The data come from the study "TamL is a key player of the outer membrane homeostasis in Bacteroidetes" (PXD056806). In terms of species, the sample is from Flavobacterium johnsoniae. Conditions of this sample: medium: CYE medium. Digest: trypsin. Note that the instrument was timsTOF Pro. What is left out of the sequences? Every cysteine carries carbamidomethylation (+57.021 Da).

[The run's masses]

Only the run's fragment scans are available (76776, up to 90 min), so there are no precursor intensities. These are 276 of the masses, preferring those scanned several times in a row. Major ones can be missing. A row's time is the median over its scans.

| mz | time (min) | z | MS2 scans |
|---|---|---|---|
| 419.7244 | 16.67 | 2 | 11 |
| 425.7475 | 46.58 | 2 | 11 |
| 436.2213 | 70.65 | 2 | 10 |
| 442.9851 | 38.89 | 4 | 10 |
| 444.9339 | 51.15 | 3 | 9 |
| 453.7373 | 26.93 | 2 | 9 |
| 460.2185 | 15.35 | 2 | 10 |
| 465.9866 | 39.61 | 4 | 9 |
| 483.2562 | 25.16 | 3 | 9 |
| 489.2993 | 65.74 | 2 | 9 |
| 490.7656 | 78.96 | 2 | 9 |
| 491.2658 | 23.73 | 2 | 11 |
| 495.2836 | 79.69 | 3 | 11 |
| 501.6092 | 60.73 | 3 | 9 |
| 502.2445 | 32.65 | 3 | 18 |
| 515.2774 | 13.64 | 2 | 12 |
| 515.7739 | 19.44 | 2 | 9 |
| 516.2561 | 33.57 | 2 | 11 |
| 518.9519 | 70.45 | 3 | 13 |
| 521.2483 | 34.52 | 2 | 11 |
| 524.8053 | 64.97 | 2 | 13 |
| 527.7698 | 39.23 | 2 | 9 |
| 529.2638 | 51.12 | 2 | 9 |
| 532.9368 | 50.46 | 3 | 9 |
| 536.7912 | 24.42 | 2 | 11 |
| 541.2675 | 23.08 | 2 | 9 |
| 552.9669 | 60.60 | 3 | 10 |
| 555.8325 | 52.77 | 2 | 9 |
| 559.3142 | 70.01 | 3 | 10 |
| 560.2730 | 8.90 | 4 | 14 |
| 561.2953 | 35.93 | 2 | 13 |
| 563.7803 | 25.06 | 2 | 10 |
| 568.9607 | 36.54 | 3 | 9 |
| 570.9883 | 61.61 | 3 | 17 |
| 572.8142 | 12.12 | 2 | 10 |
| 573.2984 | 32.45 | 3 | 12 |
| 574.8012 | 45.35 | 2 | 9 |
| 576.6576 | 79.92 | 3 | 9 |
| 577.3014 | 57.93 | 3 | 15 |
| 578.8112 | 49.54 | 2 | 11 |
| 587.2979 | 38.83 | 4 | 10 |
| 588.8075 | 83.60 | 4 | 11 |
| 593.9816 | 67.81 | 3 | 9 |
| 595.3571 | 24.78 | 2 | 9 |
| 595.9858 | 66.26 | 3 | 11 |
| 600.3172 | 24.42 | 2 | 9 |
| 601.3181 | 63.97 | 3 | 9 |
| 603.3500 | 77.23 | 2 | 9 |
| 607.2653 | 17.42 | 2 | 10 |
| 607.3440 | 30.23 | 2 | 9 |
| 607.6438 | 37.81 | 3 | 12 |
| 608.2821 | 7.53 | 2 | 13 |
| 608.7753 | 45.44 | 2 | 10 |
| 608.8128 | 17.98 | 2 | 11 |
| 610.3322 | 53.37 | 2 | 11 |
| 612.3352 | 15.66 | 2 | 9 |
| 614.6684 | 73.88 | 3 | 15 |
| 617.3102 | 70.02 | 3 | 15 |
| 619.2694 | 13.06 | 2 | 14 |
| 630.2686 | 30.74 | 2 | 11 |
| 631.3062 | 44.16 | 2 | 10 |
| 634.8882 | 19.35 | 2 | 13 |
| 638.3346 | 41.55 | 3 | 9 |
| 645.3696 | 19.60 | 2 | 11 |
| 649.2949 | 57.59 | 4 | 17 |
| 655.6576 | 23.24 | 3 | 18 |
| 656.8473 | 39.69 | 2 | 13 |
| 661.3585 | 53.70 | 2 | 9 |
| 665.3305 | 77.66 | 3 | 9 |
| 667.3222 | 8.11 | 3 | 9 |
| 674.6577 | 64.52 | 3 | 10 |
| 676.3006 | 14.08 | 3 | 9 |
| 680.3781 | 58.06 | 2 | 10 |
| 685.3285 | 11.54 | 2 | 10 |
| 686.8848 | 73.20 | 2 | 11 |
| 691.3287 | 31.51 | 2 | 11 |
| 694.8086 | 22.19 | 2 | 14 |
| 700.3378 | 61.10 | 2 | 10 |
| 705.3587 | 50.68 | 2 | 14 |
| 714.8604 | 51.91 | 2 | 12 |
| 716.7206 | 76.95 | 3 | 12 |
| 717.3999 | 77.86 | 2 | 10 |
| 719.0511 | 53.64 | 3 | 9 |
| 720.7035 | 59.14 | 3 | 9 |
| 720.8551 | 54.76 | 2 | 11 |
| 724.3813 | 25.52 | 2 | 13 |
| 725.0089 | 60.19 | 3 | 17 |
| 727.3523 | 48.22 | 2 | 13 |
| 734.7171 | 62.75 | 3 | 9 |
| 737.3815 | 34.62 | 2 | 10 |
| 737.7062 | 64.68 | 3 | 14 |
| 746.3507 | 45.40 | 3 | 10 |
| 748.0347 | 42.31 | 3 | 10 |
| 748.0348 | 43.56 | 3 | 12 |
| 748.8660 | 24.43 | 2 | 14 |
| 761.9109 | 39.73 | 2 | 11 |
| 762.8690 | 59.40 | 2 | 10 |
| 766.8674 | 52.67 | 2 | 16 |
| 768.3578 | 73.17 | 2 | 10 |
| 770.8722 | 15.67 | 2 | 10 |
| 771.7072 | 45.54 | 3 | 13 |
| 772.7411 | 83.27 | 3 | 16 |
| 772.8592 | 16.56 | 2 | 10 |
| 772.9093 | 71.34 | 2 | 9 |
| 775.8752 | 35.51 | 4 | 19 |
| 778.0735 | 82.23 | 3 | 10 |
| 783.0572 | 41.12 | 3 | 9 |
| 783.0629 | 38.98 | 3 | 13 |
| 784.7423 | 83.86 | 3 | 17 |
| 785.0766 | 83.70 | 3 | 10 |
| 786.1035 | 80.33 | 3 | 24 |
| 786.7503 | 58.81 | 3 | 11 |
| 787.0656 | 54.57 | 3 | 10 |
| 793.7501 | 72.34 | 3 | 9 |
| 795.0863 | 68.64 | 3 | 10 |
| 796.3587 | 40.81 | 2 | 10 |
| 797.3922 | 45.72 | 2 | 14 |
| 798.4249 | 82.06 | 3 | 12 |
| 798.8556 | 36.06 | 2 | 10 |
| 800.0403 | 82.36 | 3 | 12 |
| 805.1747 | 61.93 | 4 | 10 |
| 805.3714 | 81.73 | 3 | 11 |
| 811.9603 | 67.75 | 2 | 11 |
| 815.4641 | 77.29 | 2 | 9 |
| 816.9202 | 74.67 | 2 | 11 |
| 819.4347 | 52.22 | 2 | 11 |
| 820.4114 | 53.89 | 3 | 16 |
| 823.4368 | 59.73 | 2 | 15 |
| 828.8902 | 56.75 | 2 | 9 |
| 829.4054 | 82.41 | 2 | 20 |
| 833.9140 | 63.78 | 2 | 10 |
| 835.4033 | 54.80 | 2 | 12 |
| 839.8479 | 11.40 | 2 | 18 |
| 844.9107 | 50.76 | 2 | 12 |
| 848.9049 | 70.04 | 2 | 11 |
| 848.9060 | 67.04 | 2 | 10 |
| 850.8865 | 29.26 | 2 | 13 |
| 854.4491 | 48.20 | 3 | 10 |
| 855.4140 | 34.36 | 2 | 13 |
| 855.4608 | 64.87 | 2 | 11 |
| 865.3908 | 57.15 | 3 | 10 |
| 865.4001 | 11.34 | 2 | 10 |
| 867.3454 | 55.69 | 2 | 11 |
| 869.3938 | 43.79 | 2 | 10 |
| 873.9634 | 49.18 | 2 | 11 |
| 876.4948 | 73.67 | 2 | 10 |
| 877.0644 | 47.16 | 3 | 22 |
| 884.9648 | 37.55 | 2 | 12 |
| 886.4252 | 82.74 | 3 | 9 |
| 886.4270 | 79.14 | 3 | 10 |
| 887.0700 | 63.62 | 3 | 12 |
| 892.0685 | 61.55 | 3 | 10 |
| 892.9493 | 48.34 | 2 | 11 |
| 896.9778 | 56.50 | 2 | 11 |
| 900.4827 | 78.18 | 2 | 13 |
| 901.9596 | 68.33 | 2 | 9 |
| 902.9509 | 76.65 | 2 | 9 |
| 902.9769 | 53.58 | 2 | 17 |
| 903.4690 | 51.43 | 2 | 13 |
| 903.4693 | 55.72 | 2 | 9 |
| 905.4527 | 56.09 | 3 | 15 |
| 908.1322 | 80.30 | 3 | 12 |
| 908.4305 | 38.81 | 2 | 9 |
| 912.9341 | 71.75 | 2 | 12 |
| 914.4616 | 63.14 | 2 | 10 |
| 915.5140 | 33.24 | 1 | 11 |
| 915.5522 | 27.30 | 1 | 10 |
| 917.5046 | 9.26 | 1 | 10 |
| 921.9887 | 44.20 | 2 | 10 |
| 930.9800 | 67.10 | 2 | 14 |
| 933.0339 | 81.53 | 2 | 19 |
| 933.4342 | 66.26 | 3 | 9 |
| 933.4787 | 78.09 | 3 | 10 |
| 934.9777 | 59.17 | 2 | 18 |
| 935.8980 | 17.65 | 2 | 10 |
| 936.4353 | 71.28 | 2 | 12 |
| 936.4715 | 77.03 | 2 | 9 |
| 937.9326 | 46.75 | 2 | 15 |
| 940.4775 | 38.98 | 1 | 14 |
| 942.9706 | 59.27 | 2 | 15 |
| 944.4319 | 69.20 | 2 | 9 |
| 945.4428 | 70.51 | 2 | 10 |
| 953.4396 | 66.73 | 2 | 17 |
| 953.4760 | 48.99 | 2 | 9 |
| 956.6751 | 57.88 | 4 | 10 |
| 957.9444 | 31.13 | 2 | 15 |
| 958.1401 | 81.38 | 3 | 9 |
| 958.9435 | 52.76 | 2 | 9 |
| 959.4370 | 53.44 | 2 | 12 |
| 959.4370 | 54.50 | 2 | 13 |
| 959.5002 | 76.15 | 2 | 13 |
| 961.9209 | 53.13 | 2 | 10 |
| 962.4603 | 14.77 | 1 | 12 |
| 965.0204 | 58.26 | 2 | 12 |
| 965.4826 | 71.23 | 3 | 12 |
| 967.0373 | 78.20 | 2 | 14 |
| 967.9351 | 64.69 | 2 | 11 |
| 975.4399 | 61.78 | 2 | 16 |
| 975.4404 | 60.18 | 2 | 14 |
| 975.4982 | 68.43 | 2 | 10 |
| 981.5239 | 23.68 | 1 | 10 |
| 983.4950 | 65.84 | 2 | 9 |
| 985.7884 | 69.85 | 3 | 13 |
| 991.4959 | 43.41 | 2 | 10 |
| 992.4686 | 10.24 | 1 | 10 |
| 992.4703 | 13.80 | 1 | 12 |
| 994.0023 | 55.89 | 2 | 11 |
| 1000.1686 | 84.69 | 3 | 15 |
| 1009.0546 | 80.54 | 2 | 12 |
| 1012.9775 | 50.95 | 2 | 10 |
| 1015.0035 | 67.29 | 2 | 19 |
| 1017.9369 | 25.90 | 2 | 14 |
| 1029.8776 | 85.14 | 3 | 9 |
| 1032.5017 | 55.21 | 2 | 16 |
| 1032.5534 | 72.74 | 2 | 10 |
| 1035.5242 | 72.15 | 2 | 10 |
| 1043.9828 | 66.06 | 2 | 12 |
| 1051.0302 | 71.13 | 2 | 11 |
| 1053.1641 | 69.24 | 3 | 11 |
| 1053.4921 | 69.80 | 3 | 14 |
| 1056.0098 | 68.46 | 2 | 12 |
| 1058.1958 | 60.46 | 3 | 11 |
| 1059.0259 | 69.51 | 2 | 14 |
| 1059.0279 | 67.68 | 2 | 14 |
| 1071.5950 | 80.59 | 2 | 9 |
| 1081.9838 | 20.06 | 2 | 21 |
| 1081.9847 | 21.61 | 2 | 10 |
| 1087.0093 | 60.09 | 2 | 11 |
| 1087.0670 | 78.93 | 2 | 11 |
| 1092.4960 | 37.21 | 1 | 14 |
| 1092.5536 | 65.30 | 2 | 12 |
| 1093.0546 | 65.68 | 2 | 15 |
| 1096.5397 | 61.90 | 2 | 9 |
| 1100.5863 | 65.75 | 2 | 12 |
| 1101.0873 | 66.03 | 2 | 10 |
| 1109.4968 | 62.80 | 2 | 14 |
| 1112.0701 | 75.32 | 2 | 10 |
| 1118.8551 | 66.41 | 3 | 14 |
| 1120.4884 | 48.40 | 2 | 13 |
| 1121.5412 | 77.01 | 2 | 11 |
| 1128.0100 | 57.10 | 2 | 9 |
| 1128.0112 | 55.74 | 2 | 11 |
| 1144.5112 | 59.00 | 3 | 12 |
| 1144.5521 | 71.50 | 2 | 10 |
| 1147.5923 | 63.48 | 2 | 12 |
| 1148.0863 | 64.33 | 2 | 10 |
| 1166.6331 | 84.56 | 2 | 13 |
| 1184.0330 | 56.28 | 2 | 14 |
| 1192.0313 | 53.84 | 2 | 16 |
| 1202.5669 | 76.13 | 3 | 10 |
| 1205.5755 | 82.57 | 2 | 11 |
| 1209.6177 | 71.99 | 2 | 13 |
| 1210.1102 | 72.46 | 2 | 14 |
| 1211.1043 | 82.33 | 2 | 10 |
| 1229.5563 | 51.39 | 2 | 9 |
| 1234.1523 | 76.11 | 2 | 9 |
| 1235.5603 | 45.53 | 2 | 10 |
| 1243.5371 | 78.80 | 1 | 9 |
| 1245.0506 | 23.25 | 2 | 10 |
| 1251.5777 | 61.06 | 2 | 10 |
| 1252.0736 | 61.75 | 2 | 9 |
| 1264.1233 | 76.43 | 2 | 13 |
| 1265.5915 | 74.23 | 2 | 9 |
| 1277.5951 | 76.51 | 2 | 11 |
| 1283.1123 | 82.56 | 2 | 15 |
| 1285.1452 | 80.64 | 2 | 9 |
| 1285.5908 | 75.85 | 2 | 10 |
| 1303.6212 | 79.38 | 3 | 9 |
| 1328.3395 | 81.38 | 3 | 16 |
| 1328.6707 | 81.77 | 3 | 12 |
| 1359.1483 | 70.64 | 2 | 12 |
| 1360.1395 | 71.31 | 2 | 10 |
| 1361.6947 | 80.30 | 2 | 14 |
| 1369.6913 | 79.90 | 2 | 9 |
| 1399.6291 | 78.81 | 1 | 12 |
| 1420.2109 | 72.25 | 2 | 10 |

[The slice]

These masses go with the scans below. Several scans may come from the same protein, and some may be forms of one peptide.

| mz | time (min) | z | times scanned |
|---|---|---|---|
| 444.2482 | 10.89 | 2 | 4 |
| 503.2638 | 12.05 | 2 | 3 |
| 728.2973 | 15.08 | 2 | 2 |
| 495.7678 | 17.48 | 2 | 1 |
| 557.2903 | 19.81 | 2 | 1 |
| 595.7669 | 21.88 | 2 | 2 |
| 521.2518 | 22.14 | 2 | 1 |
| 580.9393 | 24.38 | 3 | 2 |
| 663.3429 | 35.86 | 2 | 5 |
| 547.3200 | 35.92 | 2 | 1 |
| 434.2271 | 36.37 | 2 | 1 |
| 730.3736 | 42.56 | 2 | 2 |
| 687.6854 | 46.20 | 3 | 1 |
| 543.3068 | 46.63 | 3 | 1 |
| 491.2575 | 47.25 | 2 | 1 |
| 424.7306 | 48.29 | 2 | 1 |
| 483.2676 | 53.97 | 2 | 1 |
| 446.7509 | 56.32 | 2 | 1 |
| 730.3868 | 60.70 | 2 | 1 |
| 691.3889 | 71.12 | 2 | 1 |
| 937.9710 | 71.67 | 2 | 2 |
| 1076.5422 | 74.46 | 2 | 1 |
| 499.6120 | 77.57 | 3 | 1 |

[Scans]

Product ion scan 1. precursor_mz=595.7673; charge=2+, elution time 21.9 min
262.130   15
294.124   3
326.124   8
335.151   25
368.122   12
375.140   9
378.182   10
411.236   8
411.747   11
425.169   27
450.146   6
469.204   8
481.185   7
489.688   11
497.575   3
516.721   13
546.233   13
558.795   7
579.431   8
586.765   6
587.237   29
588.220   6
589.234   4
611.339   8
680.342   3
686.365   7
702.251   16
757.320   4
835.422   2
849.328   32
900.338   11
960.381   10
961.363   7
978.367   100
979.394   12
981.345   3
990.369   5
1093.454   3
Marked peaks:
m/z 335.151: y2 +CR
m/z 587.237: y4 +HD
m/z 294.124: y4^2
m/z 702.251: y5 +D
m/z 849.328: y6 +F
m/z 425.169: y6^2
m/z 978.367: y7 +E
m/z 489.688: y7^2
m/z 546.233: y8^2 +I
m/z 960.381: y7-18
m/z 961.363: y7-17
m/z 481.185: y7-17^2
m/z 586.765: parent-18^2
m/z 368.122: internal DHD
Proposed peptide: VIEFDHDCR [confident]
Protein: Succinate dehydrogenase / fumarate reductase iron-sulfur subunit (SAMN05444388_104259, A0A1M6UT79)

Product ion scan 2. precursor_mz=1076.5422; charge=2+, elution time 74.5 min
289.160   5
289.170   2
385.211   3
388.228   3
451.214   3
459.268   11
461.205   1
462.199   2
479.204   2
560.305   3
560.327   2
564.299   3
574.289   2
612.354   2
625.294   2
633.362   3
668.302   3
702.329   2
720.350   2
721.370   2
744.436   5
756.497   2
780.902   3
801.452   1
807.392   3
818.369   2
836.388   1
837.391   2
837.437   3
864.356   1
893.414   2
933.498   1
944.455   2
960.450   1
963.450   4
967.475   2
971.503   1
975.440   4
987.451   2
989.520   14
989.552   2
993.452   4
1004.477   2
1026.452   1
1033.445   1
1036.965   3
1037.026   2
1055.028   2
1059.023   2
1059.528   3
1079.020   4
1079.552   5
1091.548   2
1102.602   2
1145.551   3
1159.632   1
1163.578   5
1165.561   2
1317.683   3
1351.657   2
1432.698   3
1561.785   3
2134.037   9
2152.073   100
Marked peaks:
m/z 289.160: y2 +NR
m/z 388.228: y3 +V
m/z 459.268: y4 +A
m/z 560.305: y5 +T
m/z 744.436: y7 +LA
m/z 801.452: y8 +G
m/z 989.520: y10 +GM
m/z 1102.602: y11 +I
m/z 1159.632: y12 +G
m/z 1317.683: y14 +GT
m/z 1432.698: y15 +D
m/z 780.902: y16^2 +Q
m/z 837.437: y17^2 +L
m/z 720.350: b6
m/z 993.452: b9 +DGT
m/z 1163.578: b11 +GI
m/z 971.503: y10-18
m/z 461.205: b4-18
m/z 574.289: b5-18
m/z 818.369: b7-17
m/z 975.440: b9-18
m/z 1033.445: b10-17
m/z 1145.551: b11-18
m/z 2152.073: parent
Proposed peptide: YDTVLQDGTGIGMGLATAVNR [confident]
Protein: Ca-activated chloride channel family protein (SAMN05444388_10996, A0A1M5S2A4)

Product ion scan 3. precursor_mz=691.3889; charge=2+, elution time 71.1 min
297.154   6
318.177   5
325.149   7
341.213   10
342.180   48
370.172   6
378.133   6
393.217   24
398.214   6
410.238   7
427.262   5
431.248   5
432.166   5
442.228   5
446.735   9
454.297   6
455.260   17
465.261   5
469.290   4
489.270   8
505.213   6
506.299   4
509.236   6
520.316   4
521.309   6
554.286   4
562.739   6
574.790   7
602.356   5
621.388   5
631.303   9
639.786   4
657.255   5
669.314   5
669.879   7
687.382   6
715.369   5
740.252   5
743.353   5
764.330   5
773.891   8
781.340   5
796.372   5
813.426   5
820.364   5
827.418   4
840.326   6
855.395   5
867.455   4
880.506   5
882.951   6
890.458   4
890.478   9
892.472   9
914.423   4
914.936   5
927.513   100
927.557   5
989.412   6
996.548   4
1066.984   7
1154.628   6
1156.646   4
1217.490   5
Marked peaks:
m/z 489.270: y4
m/z 602.356: y5 +I
m/z 927.513: y8 +PDI
m/z 1154.628: y10 +NI
m/z 342.180: b3 +INN
m/z 455.260: b4 +I
m/z 813.426: y7-17
m/z 325.149: b3-17
m/z 554.286: internal PDIID
Proposed peptide: INNIPDIIDINK [fairly confident]
Protein: UDP-N-acetylglucosamine 1-carboxyvinyltransferase (murA, A0A1M5KM26)

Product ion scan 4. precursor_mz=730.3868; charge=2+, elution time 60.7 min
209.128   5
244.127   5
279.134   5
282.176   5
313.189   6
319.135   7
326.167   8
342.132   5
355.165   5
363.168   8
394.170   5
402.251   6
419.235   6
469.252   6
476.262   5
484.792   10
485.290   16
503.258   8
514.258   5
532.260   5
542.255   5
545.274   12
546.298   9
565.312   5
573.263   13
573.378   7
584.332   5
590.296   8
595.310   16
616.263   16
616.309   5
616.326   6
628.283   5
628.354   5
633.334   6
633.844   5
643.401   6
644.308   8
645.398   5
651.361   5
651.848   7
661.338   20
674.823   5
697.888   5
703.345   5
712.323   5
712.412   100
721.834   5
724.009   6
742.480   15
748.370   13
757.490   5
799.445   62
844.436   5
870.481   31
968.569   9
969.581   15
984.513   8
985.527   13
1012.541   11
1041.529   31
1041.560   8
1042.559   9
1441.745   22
Marked peaks:
m/z 402.251: y3 +LNR
m/z 712.412: y7
m/z 799.445: y8 +S
m/z 870.481: y9 +A
m/z 984.513: y10 +N
m/z 1041.529: y11 +G
m/z 651.361: y13^2 +LF
m/z 419.235: b4
m/z 476.262: b5 +G
m/z 590.296: b6 +N
m/z 661.338: b7 +A
m/z 748.370: b8 +S
m/z 573.263: b6-17
m/z 644.308: b7-17
Proposed peptide: SALFGNASPGGVLNR [confident]
Protein: TonB-dependent siderophore receptor (Fjoh_4039, A5FCM0)

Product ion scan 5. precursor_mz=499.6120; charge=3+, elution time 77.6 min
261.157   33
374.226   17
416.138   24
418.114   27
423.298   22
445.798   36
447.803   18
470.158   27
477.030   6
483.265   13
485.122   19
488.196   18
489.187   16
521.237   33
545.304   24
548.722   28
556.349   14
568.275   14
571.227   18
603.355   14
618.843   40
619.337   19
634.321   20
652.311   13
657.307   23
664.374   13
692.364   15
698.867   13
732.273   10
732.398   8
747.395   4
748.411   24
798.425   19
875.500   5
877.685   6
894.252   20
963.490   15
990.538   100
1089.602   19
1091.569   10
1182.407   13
Marked peaks:
m/z 521.237: y5
m/z 634.321: y6 +I
m/z 747.395: y7 +L
m/z 875.500: y8 +K
m/z 990.538: y9 +D
m/z 1089.602: y10 +V
m/z 545.304: y10^2
m/z 618.843: y11^2 +F
m/z 692.364: y12^2 +F
m/z 261.157: b2 +LF
m/z 732.398: b6-18
Proposed peptide: LFFVDKLIDMGAK [confident]
Protein: UDP-N-acetylglucosamine 1-carboxyvinyltransferase (murA, A0A1M5KM26)

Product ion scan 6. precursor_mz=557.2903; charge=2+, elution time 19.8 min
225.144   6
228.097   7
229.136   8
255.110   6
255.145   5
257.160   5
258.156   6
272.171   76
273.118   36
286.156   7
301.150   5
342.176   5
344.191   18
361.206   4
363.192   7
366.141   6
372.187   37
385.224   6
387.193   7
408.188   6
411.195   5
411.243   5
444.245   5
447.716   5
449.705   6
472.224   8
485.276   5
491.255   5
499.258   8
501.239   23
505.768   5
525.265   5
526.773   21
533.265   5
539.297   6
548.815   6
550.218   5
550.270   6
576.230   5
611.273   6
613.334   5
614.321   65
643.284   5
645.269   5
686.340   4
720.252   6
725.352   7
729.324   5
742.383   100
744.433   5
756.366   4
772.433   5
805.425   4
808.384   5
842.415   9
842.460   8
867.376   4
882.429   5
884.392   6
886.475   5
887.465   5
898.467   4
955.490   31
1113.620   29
Marked peaks: none
Proposed peptide: none found

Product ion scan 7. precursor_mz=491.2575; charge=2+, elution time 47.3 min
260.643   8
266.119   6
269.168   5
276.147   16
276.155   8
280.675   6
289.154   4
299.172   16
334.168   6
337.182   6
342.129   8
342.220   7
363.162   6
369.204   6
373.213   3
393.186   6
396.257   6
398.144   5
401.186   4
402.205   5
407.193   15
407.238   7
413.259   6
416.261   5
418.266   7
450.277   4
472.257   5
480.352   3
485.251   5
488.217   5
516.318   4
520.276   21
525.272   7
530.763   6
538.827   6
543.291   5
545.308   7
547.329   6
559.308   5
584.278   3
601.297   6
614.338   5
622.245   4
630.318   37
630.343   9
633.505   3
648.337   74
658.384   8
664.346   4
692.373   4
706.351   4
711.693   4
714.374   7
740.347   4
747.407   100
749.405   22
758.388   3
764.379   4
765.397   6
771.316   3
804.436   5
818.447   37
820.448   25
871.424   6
Marked peaks:
m/z 276.155: y2 +EK
m/z 407.193: y3 +M
m/z 520.276: y4 +L
m/z 260.643: y4^2
m/z 648.337: y5 +Q
m/z 747.407: y6 +V
m/z 818.447: y7 +A
m/z 706.351: b6
m/z 630.318: y5-18
m/z 299.172: internal AVQ
m/z 472.257: internal VQLM
Proposed peptide: YAVQLMEK [confident]
Protein: Small ribosomal subunit protein uS4 (rpsD, A5FN16)

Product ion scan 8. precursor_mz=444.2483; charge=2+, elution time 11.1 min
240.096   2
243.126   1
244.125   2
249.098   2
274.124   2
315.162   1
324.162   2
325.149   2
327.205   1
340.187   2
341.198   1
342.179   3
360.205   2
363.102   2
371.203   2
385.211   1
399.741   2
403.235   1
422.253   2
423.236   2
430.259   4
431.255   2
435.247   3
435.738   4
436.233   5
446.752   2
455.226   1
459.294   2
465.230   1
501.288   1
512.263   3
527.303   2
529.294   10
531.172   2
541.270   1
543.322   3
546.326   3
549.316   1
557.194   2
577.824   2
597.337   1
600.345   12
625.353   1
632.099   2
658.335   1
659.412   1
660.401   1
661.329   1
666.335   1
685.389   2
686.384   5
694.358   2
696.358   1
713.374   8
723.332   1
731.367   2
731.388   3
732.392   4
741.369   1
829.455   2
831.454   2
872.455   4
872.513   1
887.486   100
Marked peaks:
m/z 543.322: y5
m/z 600.345: y6 +G
m/z 731.388: y7 +M
m/z 529.294: b5
m/z 713.374: b7 +PS
m/z 341.198: y3-18
m/z 342.179: y3-17
m/z 512.263: b5-17
m/z 696.358: b7-17
m/z 435.247: parent-18^2
m/z 435.738: parent-17^2
m/z 887.486: parent
Proposed peptide: RMGIAPSR [confident]
Protein: Small ribosomal subunit protein uS4 (rpsD, A5FN16)

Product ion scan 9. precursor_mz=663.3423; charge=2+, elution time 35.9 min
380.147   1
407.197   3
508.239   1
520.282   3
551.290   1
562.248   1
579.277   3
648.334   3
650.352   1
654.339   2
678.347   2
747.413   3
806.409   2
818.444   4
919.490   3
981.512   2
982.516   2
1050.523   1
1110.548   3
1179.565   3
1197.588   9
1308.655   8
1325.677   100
Relative to scan 7, this peptide measures about 344.17 Da heavier. Recurring here: that scan's y3, y4, y5, y6 and y7. Moved by the same mass: that scan's b6 to 1050.523 (b9 here).
Marked peaks:
m/z 407.197: y3 +MEK
m/z 520.282: y4 +L
m/z 648.334: y5 +Q
m/z 747.413: y6 +V
m/z 818.444: y7 +A
m/z 981.512: y8 +Y
m/z 1110.548: y9 +E
m/z 1197.588: y10 +S
m/z 508.239: b4
m/z 579.277: b5 +A
m/z 678.347: b6 +V
m/z 806.409: b7 +Q
m/z 919.490: b8 +L
m/z 1050.523: b9 +M
m/z 1179.565: b10 +E
m/z 562.248: b5-17
m/z 650.352: a6
m/z 654.339: parent-18^2
m/z 1325.677: parent
m/z 380.147: internal SEY
m/z 982.516: y8 isotope
Proposed peptide: KSEYAVQLMEK [confident]
Protein: Small ribosomal subunit protein uS4 (rpsD, A5FN16)

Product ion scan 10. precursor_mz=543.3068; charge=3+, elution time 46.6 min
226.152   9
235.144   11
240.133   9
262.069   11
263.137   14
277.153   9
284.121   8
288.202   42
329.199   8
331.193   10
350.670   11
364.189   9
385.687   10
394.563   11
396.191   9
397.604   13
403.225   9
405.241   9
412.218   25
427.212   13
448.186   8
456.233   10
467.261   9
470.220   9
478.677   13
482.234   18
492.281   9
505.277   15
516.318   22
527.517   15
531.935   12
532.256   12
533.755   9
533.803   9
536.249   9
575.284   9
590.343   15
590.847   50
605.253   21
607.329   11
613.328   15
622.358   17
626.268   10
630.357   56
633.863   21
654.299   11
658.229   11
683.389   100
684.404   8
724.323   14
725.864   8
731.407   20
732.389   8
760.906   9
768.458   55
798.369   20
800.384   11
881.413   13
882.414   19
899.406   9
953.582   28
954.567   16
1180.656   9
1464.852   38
Marked peaks:
m/z 331.193: y3 +PSK
m/z 768.458: y8
m/z 953.582: y10 +GK
m/z 590.343: y12^2 +PE
m/z 633.863: y13^2 +S
m/z 683.389: y14^2 +V
m/z 1464.852: y15 +V
m/z 263.137: b2 +YV
m/z 732.389: b15-18^2
m/z 235.144: a2
m/z 412.218: internal PEGK
m/z 622.358: internal PEGKPL
Proposed peptide: YVVSPEGKPLGGLPSK [fairly confident]
Protein: Proton-dependent oligopeptide transporter, POT family (SAMN05444388_101521, A0A1M6QRT1)
Further peaks fit a co-eluting peptide: YLKDYDTTNLDIR [z=3] - b2 277.153, y2 288.202, y4 516.318, y5 630.357, y6 731.407, b6 798.369

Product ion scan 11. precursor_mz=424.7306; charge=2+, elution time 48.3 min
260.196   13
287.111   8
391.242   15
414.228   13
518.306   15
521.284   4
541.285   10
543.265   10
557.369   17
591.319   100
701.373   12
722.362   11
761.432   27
Marked peaks:
m/z 260.196: y2 +LK
m/z 391.242: y3 +M
m/z 591.319: y5 +AE
m/z 761.432: y7 +GL
Proposed peptide: SGLAEMLK [confident]
Protein: 3-dehydroquinate synthase (SAMN05444388_11541, A0A1M5UYG7)

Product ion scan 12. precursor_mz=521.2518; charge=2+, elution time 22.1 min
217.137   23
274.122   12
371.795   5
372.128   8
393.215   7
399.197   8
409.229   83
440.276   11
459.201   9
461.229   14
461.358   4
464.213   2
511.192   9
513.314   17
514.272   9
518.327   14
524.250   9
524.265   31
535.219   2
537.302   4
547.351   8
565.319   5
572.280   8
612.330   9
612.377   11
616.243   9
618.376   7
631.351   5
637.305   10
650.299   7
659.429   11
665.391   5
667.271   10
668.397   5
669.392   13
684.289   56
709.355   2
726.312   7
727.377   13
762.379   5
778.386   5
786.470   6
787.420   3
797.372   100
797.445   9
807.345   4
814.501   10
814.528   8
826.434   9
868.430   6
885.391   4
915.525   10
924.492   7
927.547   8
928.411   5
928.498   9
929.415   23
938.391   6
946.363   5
Marked peaks:
m/z 409.229: y3 +PHR
m/z 524.265: y4 +D
m/z 684.289: y5 +C
m/z 797.372: y6 +L
m/z 399.197: y6^2
m/z 928.411: y7 +M
m/z 667.271: y5-17
m/z 217.137: a2
m/z 274.122: internal LC
Proposed peptide: IMLCDPHR [confident]
Protein: UDP-N-acetylglucosamine 1-carboxyvinyltransferase (murA, A0A1M5KM26)

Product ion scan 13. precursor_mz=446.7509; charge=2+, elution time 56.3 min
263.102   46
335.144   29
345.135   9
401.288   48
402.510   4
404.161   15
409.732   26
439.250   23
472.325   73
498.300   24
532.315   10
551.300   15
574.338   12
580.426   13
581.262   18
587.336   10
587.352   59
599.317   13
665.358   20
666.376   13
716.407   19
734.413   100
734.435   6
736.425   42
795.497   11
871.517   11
Marked peaks:
m/z 401.288: y3 +IIR
m/z 472.325: y4 +A
m/z 587.352: y5 +D
m/z 734.413: y6 +F
m/z 716.407: y6-18
m/z 263.102: internal FD
Proposed peptide: SAFDAIIR [confident]
Protein: Succinate dehydrogenase / fumarate reductase iron-sulfur subunit (SAMN05444388_104259, A0A1M6UT79)

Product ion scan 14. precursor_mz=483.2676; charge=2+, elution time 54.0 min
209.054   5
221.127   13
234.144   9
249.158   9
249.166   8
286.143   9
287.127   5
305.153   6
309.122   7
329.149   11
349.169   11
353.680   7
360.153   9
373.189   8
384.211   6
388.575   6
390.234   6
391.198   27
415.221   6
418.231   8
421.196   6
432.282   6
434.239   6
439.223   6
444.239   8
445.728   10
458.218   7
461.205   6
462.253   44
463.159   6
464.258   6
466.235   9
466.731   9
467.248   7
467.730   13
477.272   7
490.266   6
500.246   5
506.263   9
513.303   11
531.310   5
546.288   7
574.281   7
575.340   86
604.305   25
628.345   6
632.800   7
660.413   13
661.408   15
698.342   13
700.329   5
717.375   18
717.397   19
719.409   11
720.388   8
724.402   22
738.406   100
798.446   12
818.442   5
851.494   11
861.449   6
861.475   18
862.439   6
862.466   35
Marked peaks:
m/z 234.144: y2 +SK
m/z 349.169: y3 +D
m/z 462.253: y4 +L
m/z 575.340: y5 +L
m/z 738.406: y6 +Y
m/z 851.494: y7 +L
m/z 391.198: b3 +NLY
m/z 444.239: y4-18
m/z 720.388: y6-18
m/z 373.189: b3-18
Proposed peptide: NLYLLDSK [confident]
Protein: TonB-dependent siderophore receptor (Fjoh_4039, A5FCM0)

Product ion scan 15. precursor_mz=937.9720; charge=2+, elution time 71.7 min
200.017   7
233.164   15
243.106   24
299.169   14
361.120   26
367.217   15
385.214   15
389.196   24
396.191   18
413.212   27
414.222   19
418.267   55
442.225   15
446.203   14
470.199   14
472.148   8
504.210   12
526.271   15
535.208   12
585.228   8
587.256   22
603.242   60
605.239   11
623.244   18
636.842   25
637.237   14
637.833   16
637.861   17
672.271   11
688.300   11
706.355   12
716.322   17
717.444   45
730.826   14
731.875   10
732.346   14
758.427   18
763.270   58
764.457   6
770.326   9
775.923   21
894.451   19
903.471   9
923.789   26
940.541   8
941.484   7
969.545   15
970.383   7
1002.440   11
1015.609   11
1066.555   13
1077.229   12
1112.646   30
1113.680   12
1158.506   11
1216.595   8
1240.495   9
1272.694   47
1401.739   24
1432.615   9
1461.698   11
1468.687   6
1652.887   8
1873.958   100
Marked peaks:
m/z 418.267: y4
m/z 717.444: y7 +SVL
m/z 1015.609: y10 +QGI
m/z 1112.646: y11 +P
m/z 1272.694: y12 +C
m/z 636.842: y12^2
m/z 1401.739: y13 +E
m/z 361.120: b3 +ACE
m/z 603.242: b5 +IE
m/z 763.270: b6 +C
m/z 1158.506: b10
m/z 585.228: b5-18
m/z 970.383: b8-18
m/z 299.169: internal QGI
Proposed peptide: ACEIECPQGISVLSIAK [fairly confident]
Protein: Succinate dehydrogenase / fumarate reductase iron-sulfur subunit (SAMN05444388_104259, A0A1M6UT79)

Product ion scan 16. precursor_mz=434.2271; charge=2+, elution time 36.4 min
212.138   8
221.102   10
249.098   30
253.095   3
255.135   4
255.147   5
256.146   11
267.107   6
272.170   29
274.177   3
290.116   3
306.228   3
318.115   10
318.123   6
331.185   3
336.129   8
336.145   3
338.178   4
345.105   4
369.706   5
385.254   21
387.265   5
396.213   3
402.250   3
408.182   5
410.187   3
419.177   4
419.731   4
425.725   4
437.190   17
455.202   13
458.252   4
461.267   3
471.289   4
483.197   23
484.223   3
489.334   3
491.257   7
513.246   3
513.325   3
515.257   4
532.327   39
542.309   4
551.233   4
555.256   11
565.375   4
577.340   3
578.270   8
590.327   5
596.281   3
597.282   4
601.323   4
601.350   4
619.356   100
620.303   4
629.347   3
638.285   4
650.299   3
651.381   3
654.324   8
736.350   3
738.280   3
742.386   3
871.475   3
Marked peaks:
m/z 272.170: y2 +PR
m/z 385.254: y3 +L
m/z 532.327: y4 +F
m/z 619.356: y5 +S
m/z 249.098: b2 +(pyro)-QH
m/z 336.129: b3 +S
m/z 483.197: b4 +F
m/z 596.281: b5 +L
m/z 255.147: y2-17
m/z 601.350: y5-18
m/z 369.706: y6-18^2
m/z 318.123: b3-18
m/z 578.270: b5-18
m/z 221.102: a2
m/z 455.202: a4
Proposed peptide: (pyro)-QHSFLPR [confident]
Protein: TonB-dependent siderophore receptor (Fjoh_4039, A5FCM0)

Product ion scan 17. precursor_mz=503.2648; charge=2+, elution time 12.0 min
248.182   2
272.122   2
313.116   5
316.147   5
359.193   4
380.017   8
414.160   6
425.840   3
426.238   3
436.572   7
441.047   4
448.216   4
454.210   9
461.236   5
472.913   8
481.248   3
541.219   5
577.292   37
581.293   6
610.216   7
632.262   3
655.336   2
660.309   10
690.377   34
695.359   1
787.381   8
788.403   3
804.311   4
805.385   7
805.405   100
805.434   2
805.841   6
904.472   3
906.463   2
Marked peaks:
m/z 577.292: y5
m/z 690.377: y6 +I
m/z 805.405: y7 +D
m/z 904.472: y8 +V
m/z 316.147: b3 +TVD
m/z 359.193: y3-17
Proposed peptide: TVDISNQTK [confident]
Protein: Ca-activated chloride channel family protein (SAMN05444388_10996, A0A1M5S2A4)

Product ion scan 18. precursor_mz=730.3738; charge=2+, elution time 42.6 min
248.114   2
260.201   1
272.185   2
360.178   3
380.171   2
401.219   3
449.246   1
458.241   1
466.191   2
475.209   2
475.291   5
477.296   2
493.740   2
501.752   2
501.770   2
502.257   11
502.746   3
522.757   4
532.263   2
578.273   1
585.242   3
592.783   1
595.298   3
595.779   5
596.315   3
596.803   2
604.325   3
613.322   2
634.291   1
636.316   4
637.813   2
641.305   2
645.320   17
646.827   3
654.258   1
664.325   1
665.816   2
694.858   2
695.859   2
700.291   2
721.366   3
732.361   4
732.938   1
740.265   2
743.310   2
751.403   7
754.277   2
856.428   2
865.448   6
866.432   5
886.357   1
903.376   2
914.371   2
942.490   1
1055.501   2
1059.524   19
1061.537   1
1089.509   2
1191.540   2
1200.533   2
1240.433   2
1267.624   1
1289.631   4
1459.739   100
Marked peaks:
m/z 260.201: y2 +LK
m/z 475.291: y4 +SQ
m/z 604.325: y5 +E
m/z 751.403: y6 +F
m/z 865.448: y7 +N
m/z 501.752: y8^2 +H
m/z 1059.524: y9 +G
m/z 595.779: y10^2 +M
m/z 1289.631: y11 +V
m/z 645.320: y11^2
m/z 694.858: y12^2 +V
m/z 401.219: b4
m/z 458.241: b5 +G
m/z 595.298: b6 +H
m/z 856.428: b8 +NF
m/z 1200.533: b11 +ESQ
m/z 636.316: y11-18^2
m/z 721.366: parent-18^2
m/z 1459.739: parent
Proposed peptide: AVVMGHNFESQLK [confident]
Protein: UDP-N-acetylglucosamine 1-carboxyvinyltransferase (murA, A0A1M5KM26)

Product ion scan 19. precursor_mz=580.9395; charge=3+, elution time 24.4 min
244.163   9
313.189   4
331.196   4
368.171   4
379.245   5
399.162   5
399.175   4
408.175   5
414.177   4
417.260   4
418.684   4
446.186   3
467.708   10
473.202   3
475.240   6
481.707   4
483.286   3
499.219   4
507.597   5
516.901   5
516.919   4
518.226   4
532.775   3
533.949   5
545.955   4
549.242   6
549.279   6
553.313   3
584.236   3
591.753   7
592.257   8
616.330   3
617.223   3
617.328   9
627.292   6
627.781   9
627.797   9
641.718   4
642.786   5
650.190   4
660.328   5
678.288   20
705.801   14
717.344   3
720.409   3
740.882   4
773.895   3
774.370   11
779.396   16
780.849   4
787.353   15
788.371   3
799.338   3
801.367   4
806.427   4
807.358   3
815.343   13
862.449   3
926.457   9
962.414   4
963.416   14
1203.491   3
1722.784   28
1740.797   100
Marked peaks:
m/z 244.163: y2 +PK
m/z 331.196: y3 +S
m/z 616.330: y6 +GVE
m/z 779.396: y7 +Y
m/z 926.457: y8 +F
m/z 678.288: b5
m/z 815.343: b6 +H
m/z 408.175: b6^2
m/z 962.414: b7 +F
m/z 481.707: b7^2
m/z 591.753: b9^2 +YG
m/z 705.801: b11^2 +VE
m/z 313.189: y3-18
m/z 780.849: y13-17^2
m/z 399.175: b6-18^2
m/z 473.202: b7-17^2
m/z 787.353: a6
m/z 1740.797: parent
m/z 592.257: b9^2 isotope
Proposed peptide: YNREDHFYGVESPK [confident]
Protein: UDP-N-acetylglucosamine 1-carboxyvinyltransferase (murA, A0A1M5KM26)

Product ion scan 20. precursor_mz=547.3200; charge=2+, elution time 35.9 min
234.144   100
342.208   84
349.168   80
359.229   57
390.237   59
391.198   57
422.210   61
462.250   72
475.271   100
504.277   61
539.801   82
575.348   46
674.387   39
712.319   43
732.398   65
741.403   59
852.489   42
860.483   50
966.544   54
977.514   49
Against scan 14, this peptide measures about 128.10 Da heavier. The peaks in common include scan 14's y2, y3, y4 and y5.
Marked peaks:
m/z 234.144: y2 +SK
m/z 349.168: y3 +D
m/z 462.250: y4 +L
m/z 575.348: y5 +L
m/z 860.483: b7
m/z 390.237: internal LYL
m/z 391.198: internal NLY
m/z 504.277: internal NLYL
Proposed peptide: KNLYLLDSK [fairly confident]
Protein: TonB-dependent siderophore receptor (Fjoh_4039, A5FCM0)

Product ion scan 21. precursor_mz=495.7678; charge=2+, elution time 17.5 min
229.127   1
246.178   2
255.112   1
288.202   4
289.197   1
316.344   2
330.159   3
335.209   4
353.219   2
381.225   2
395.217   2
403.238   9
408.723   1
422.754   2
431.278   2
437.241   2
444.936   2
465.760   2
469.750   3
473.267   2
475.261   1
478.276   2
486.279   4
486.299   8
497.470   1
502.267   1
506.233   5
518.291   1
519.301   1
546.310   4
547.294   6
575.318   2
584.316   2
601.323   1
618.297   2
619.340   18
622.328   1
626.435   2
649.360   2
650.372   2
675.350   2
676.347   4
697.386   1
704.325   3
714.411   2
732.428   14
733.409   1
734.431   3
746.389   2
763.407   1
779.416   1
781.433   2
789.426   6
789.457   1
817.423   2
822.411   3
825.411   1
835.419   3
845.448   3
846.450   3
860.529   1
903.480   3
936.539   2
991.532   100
Marked peaks: none
Proposed peptide: no peptide assigned

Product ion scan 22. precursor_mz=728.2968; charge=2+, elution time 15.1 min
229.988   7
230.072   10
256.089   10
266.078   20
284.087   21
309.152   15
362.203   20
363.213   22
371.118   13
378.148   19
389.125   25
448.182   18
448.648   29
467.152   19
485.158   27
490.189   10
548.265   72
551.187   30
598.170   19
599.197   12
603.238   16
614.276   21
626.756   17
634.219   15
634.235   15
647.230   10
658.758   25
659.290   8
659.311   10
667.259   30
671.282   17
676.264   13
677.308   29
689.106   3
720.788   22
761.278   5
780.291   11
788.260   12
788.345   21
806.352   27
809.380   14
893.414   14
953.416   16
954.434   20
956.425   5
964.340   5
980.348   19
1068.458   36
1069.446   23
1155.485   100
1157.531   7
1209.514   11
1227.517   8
Marked peaks:
m/z 362.203: y3 +SQK
m/z 548.265: y5 +GE
m/z 677.308: y6 +E
m/z 806.352: y7 +E
m/z 953.416: y8 +F
m/z 1068.458: y9 +D
m/z 1155.485: y10 +S
m/z 671.282: y12^2 +DA
m/z 659.290: y6-18
m/z 788.345: y7-18
m/z 1209.514: y11-17
m/z 284.087: b3-17
m/z 371.118: b4-17
m/z 485.158: b5-18
m/z 761.278: b7-18
Proposed peptide: NDASDFEEGESQK [confident]
Protein: Proton-dependent oligopeptide transporter, POT family (SAMN05444388_101521, A0A1M6QRT1)

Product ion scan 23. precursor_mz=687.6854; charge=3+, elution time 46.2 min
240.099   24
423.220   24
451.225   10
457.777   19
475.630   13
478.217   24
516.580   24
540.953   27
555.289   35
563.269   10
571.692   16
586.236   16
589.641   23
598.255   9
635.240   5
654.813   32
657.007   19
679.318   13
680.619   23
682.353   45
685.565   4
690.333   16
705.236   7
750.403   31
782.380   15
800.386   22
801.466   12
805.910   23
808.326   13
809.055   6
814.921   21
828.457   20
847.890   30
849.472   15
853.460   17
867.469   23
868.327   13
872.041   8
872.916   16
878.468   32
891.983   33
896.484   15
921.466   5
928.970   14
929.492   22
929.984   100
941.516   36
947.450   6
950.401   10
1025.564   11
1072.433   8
Marked peaks:
m/z 801.466: y6
m/z 457.777: y7^2 +I
m/z 750.403: y12^2
m/z 878.468: y14^2 +QQ
m/z 928.970: y15^2 +T
m/z 690.333: b6
m/z 1025.564: y8-18
m/z 805.910: y13-17^2
Proposed peptide: GFTQQQEQAEIFKEHIK [fairly confident]
Protein: Metal-dependent hydrolase, endonuclease/exonuclease/phosphatase family (SAMN05444388_103191, A0A1M5KTS8)

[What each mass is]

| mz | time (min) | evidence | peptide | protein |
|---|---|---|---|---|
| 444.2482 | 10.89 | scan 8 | RMGIAPSR | rpsD |
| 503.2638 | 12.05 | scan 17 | TVDISNQTK | Ca-activated chloride channel family protein (A0A1M5S2A4) |
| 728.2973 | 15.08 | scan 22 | NDASDFEEGESQK | Proton-dependent oligopeptide transporter, POT family (A0A1M6QRT1) |
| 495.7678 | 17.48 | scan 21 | unlabelled | - |
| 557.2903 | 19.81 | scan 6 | unlabelled | - |
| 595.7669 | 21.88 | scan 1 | VIEFDHDCR | Succinate dehydrogenase / fumarate reductase iron-sulfur subunit (A0A1M6UT79) |
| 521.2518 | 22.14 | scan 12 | IMLCDPHR | murA |
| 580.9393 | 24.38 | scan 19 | YNREDHFYGVESPK | murA |
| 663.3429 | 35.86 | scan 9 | KSEYAVQLMEK | rpsD |
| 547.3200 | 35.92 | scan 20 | KNLYLLDSK | TonB-dependent siderophore receptor (A5FCM0) |
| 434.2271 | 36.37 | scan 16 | (pyro)-QHSFLPR | TonB-dependent siderophore receptor (A5FCM0) |
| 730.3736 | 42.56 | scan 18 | AVVMGHNFESQLK | murA |
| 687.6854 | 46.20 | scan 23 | GFTQQQEQAEIFKEHIK | Metal-dependent hydrolase, endonuclease/exonuclease/phosphatase family (A0A1M5KTS8) |
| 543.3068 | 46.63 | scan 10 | YVVSPEGKPLGGLPSK | Proton-dependent oligopeptide transporter, POT family (A0A1M6QRT1) |
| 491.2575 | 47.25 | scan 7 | YAVQLMEK | rpsD |
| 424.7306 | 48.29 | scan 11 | SGLAEMLK | 3-dehydroquinate synthase (A0A1M5UYG7) |
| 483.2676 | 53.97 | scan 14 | NLYLLDSK | TonB-dependent siderophore receptor (A5FCM0) |
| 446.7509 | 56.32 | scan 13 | SAFDAIIR | Succinate dehydrogenase / fumarate reductase iron-sulfur subunit (A0A1M6UT79) |
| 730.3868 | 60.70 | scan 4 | SALFGNASPGGVLNR | TonB-dependent siderophore receptor (A5FCM0) |
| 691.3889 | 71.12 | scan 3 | INNIPDIIDINK | murA |
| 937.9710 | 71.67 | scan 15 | ACEIECPQGISVLSIAK | Succinate dehydrogenase / fumarate reductase iron-sulfur subunit (A0A1M6UT79) |
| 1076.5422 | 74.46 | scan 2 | YDTVLQDGTGIGMGLATAVNR | Ca-activated chloride channel family protein (A0A1M5S2A4) |
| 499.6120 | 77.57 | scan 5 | LFFVDKLIDMGAK | murA |

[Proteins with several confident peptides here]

- Scans 1, 13 and 15: 3 peptides of Succinate dehydrogenase / fumarate reductase iron-sulfur subunit (SAMN05444388_104259, A0A1M6UT79). These scans cover residues 51-59, 118-125 and 219-235 of its 248 residues.
- Scans 2 and 17: 2 peptides of Ca-activated chloride channel family protein (SAMN05444388_10996, A0A1M5S2A4). These scans cover residues 79-87 and 164-184 of its 334 residues.
- Scans 3, 5, 12, 18 and 19: 5 peptides of UDP-N-acetylglucosamine 1-carboxyvinyltransferase (murA, A0A1M5KM26). These scans cover residues 41-52, 144-157 and 349-382 of its 437 residues.
- Scans 4, 14, 16 and 20: 4 peptides of TonB-dependent siderophore receptor (Fjoh_4039, A5FCM0). These scans cover residues 219-233, 480-488 and 570-576 of its 814 residues.
- Scans 7, 8 and 9: 3 peptides of Small ribosomal subunit protein uS4 (rpsD, A5FN16). These scans cover residues 45-55 and 101-108 of its 201 residues.
- Scans 10 and 22: 2 peptides of Proton-dependent oligopeptide transporter, POT family (SAMN05444388_101521, A0A1M6QRT1). These scans cover residues 213-241 of its 558 residues.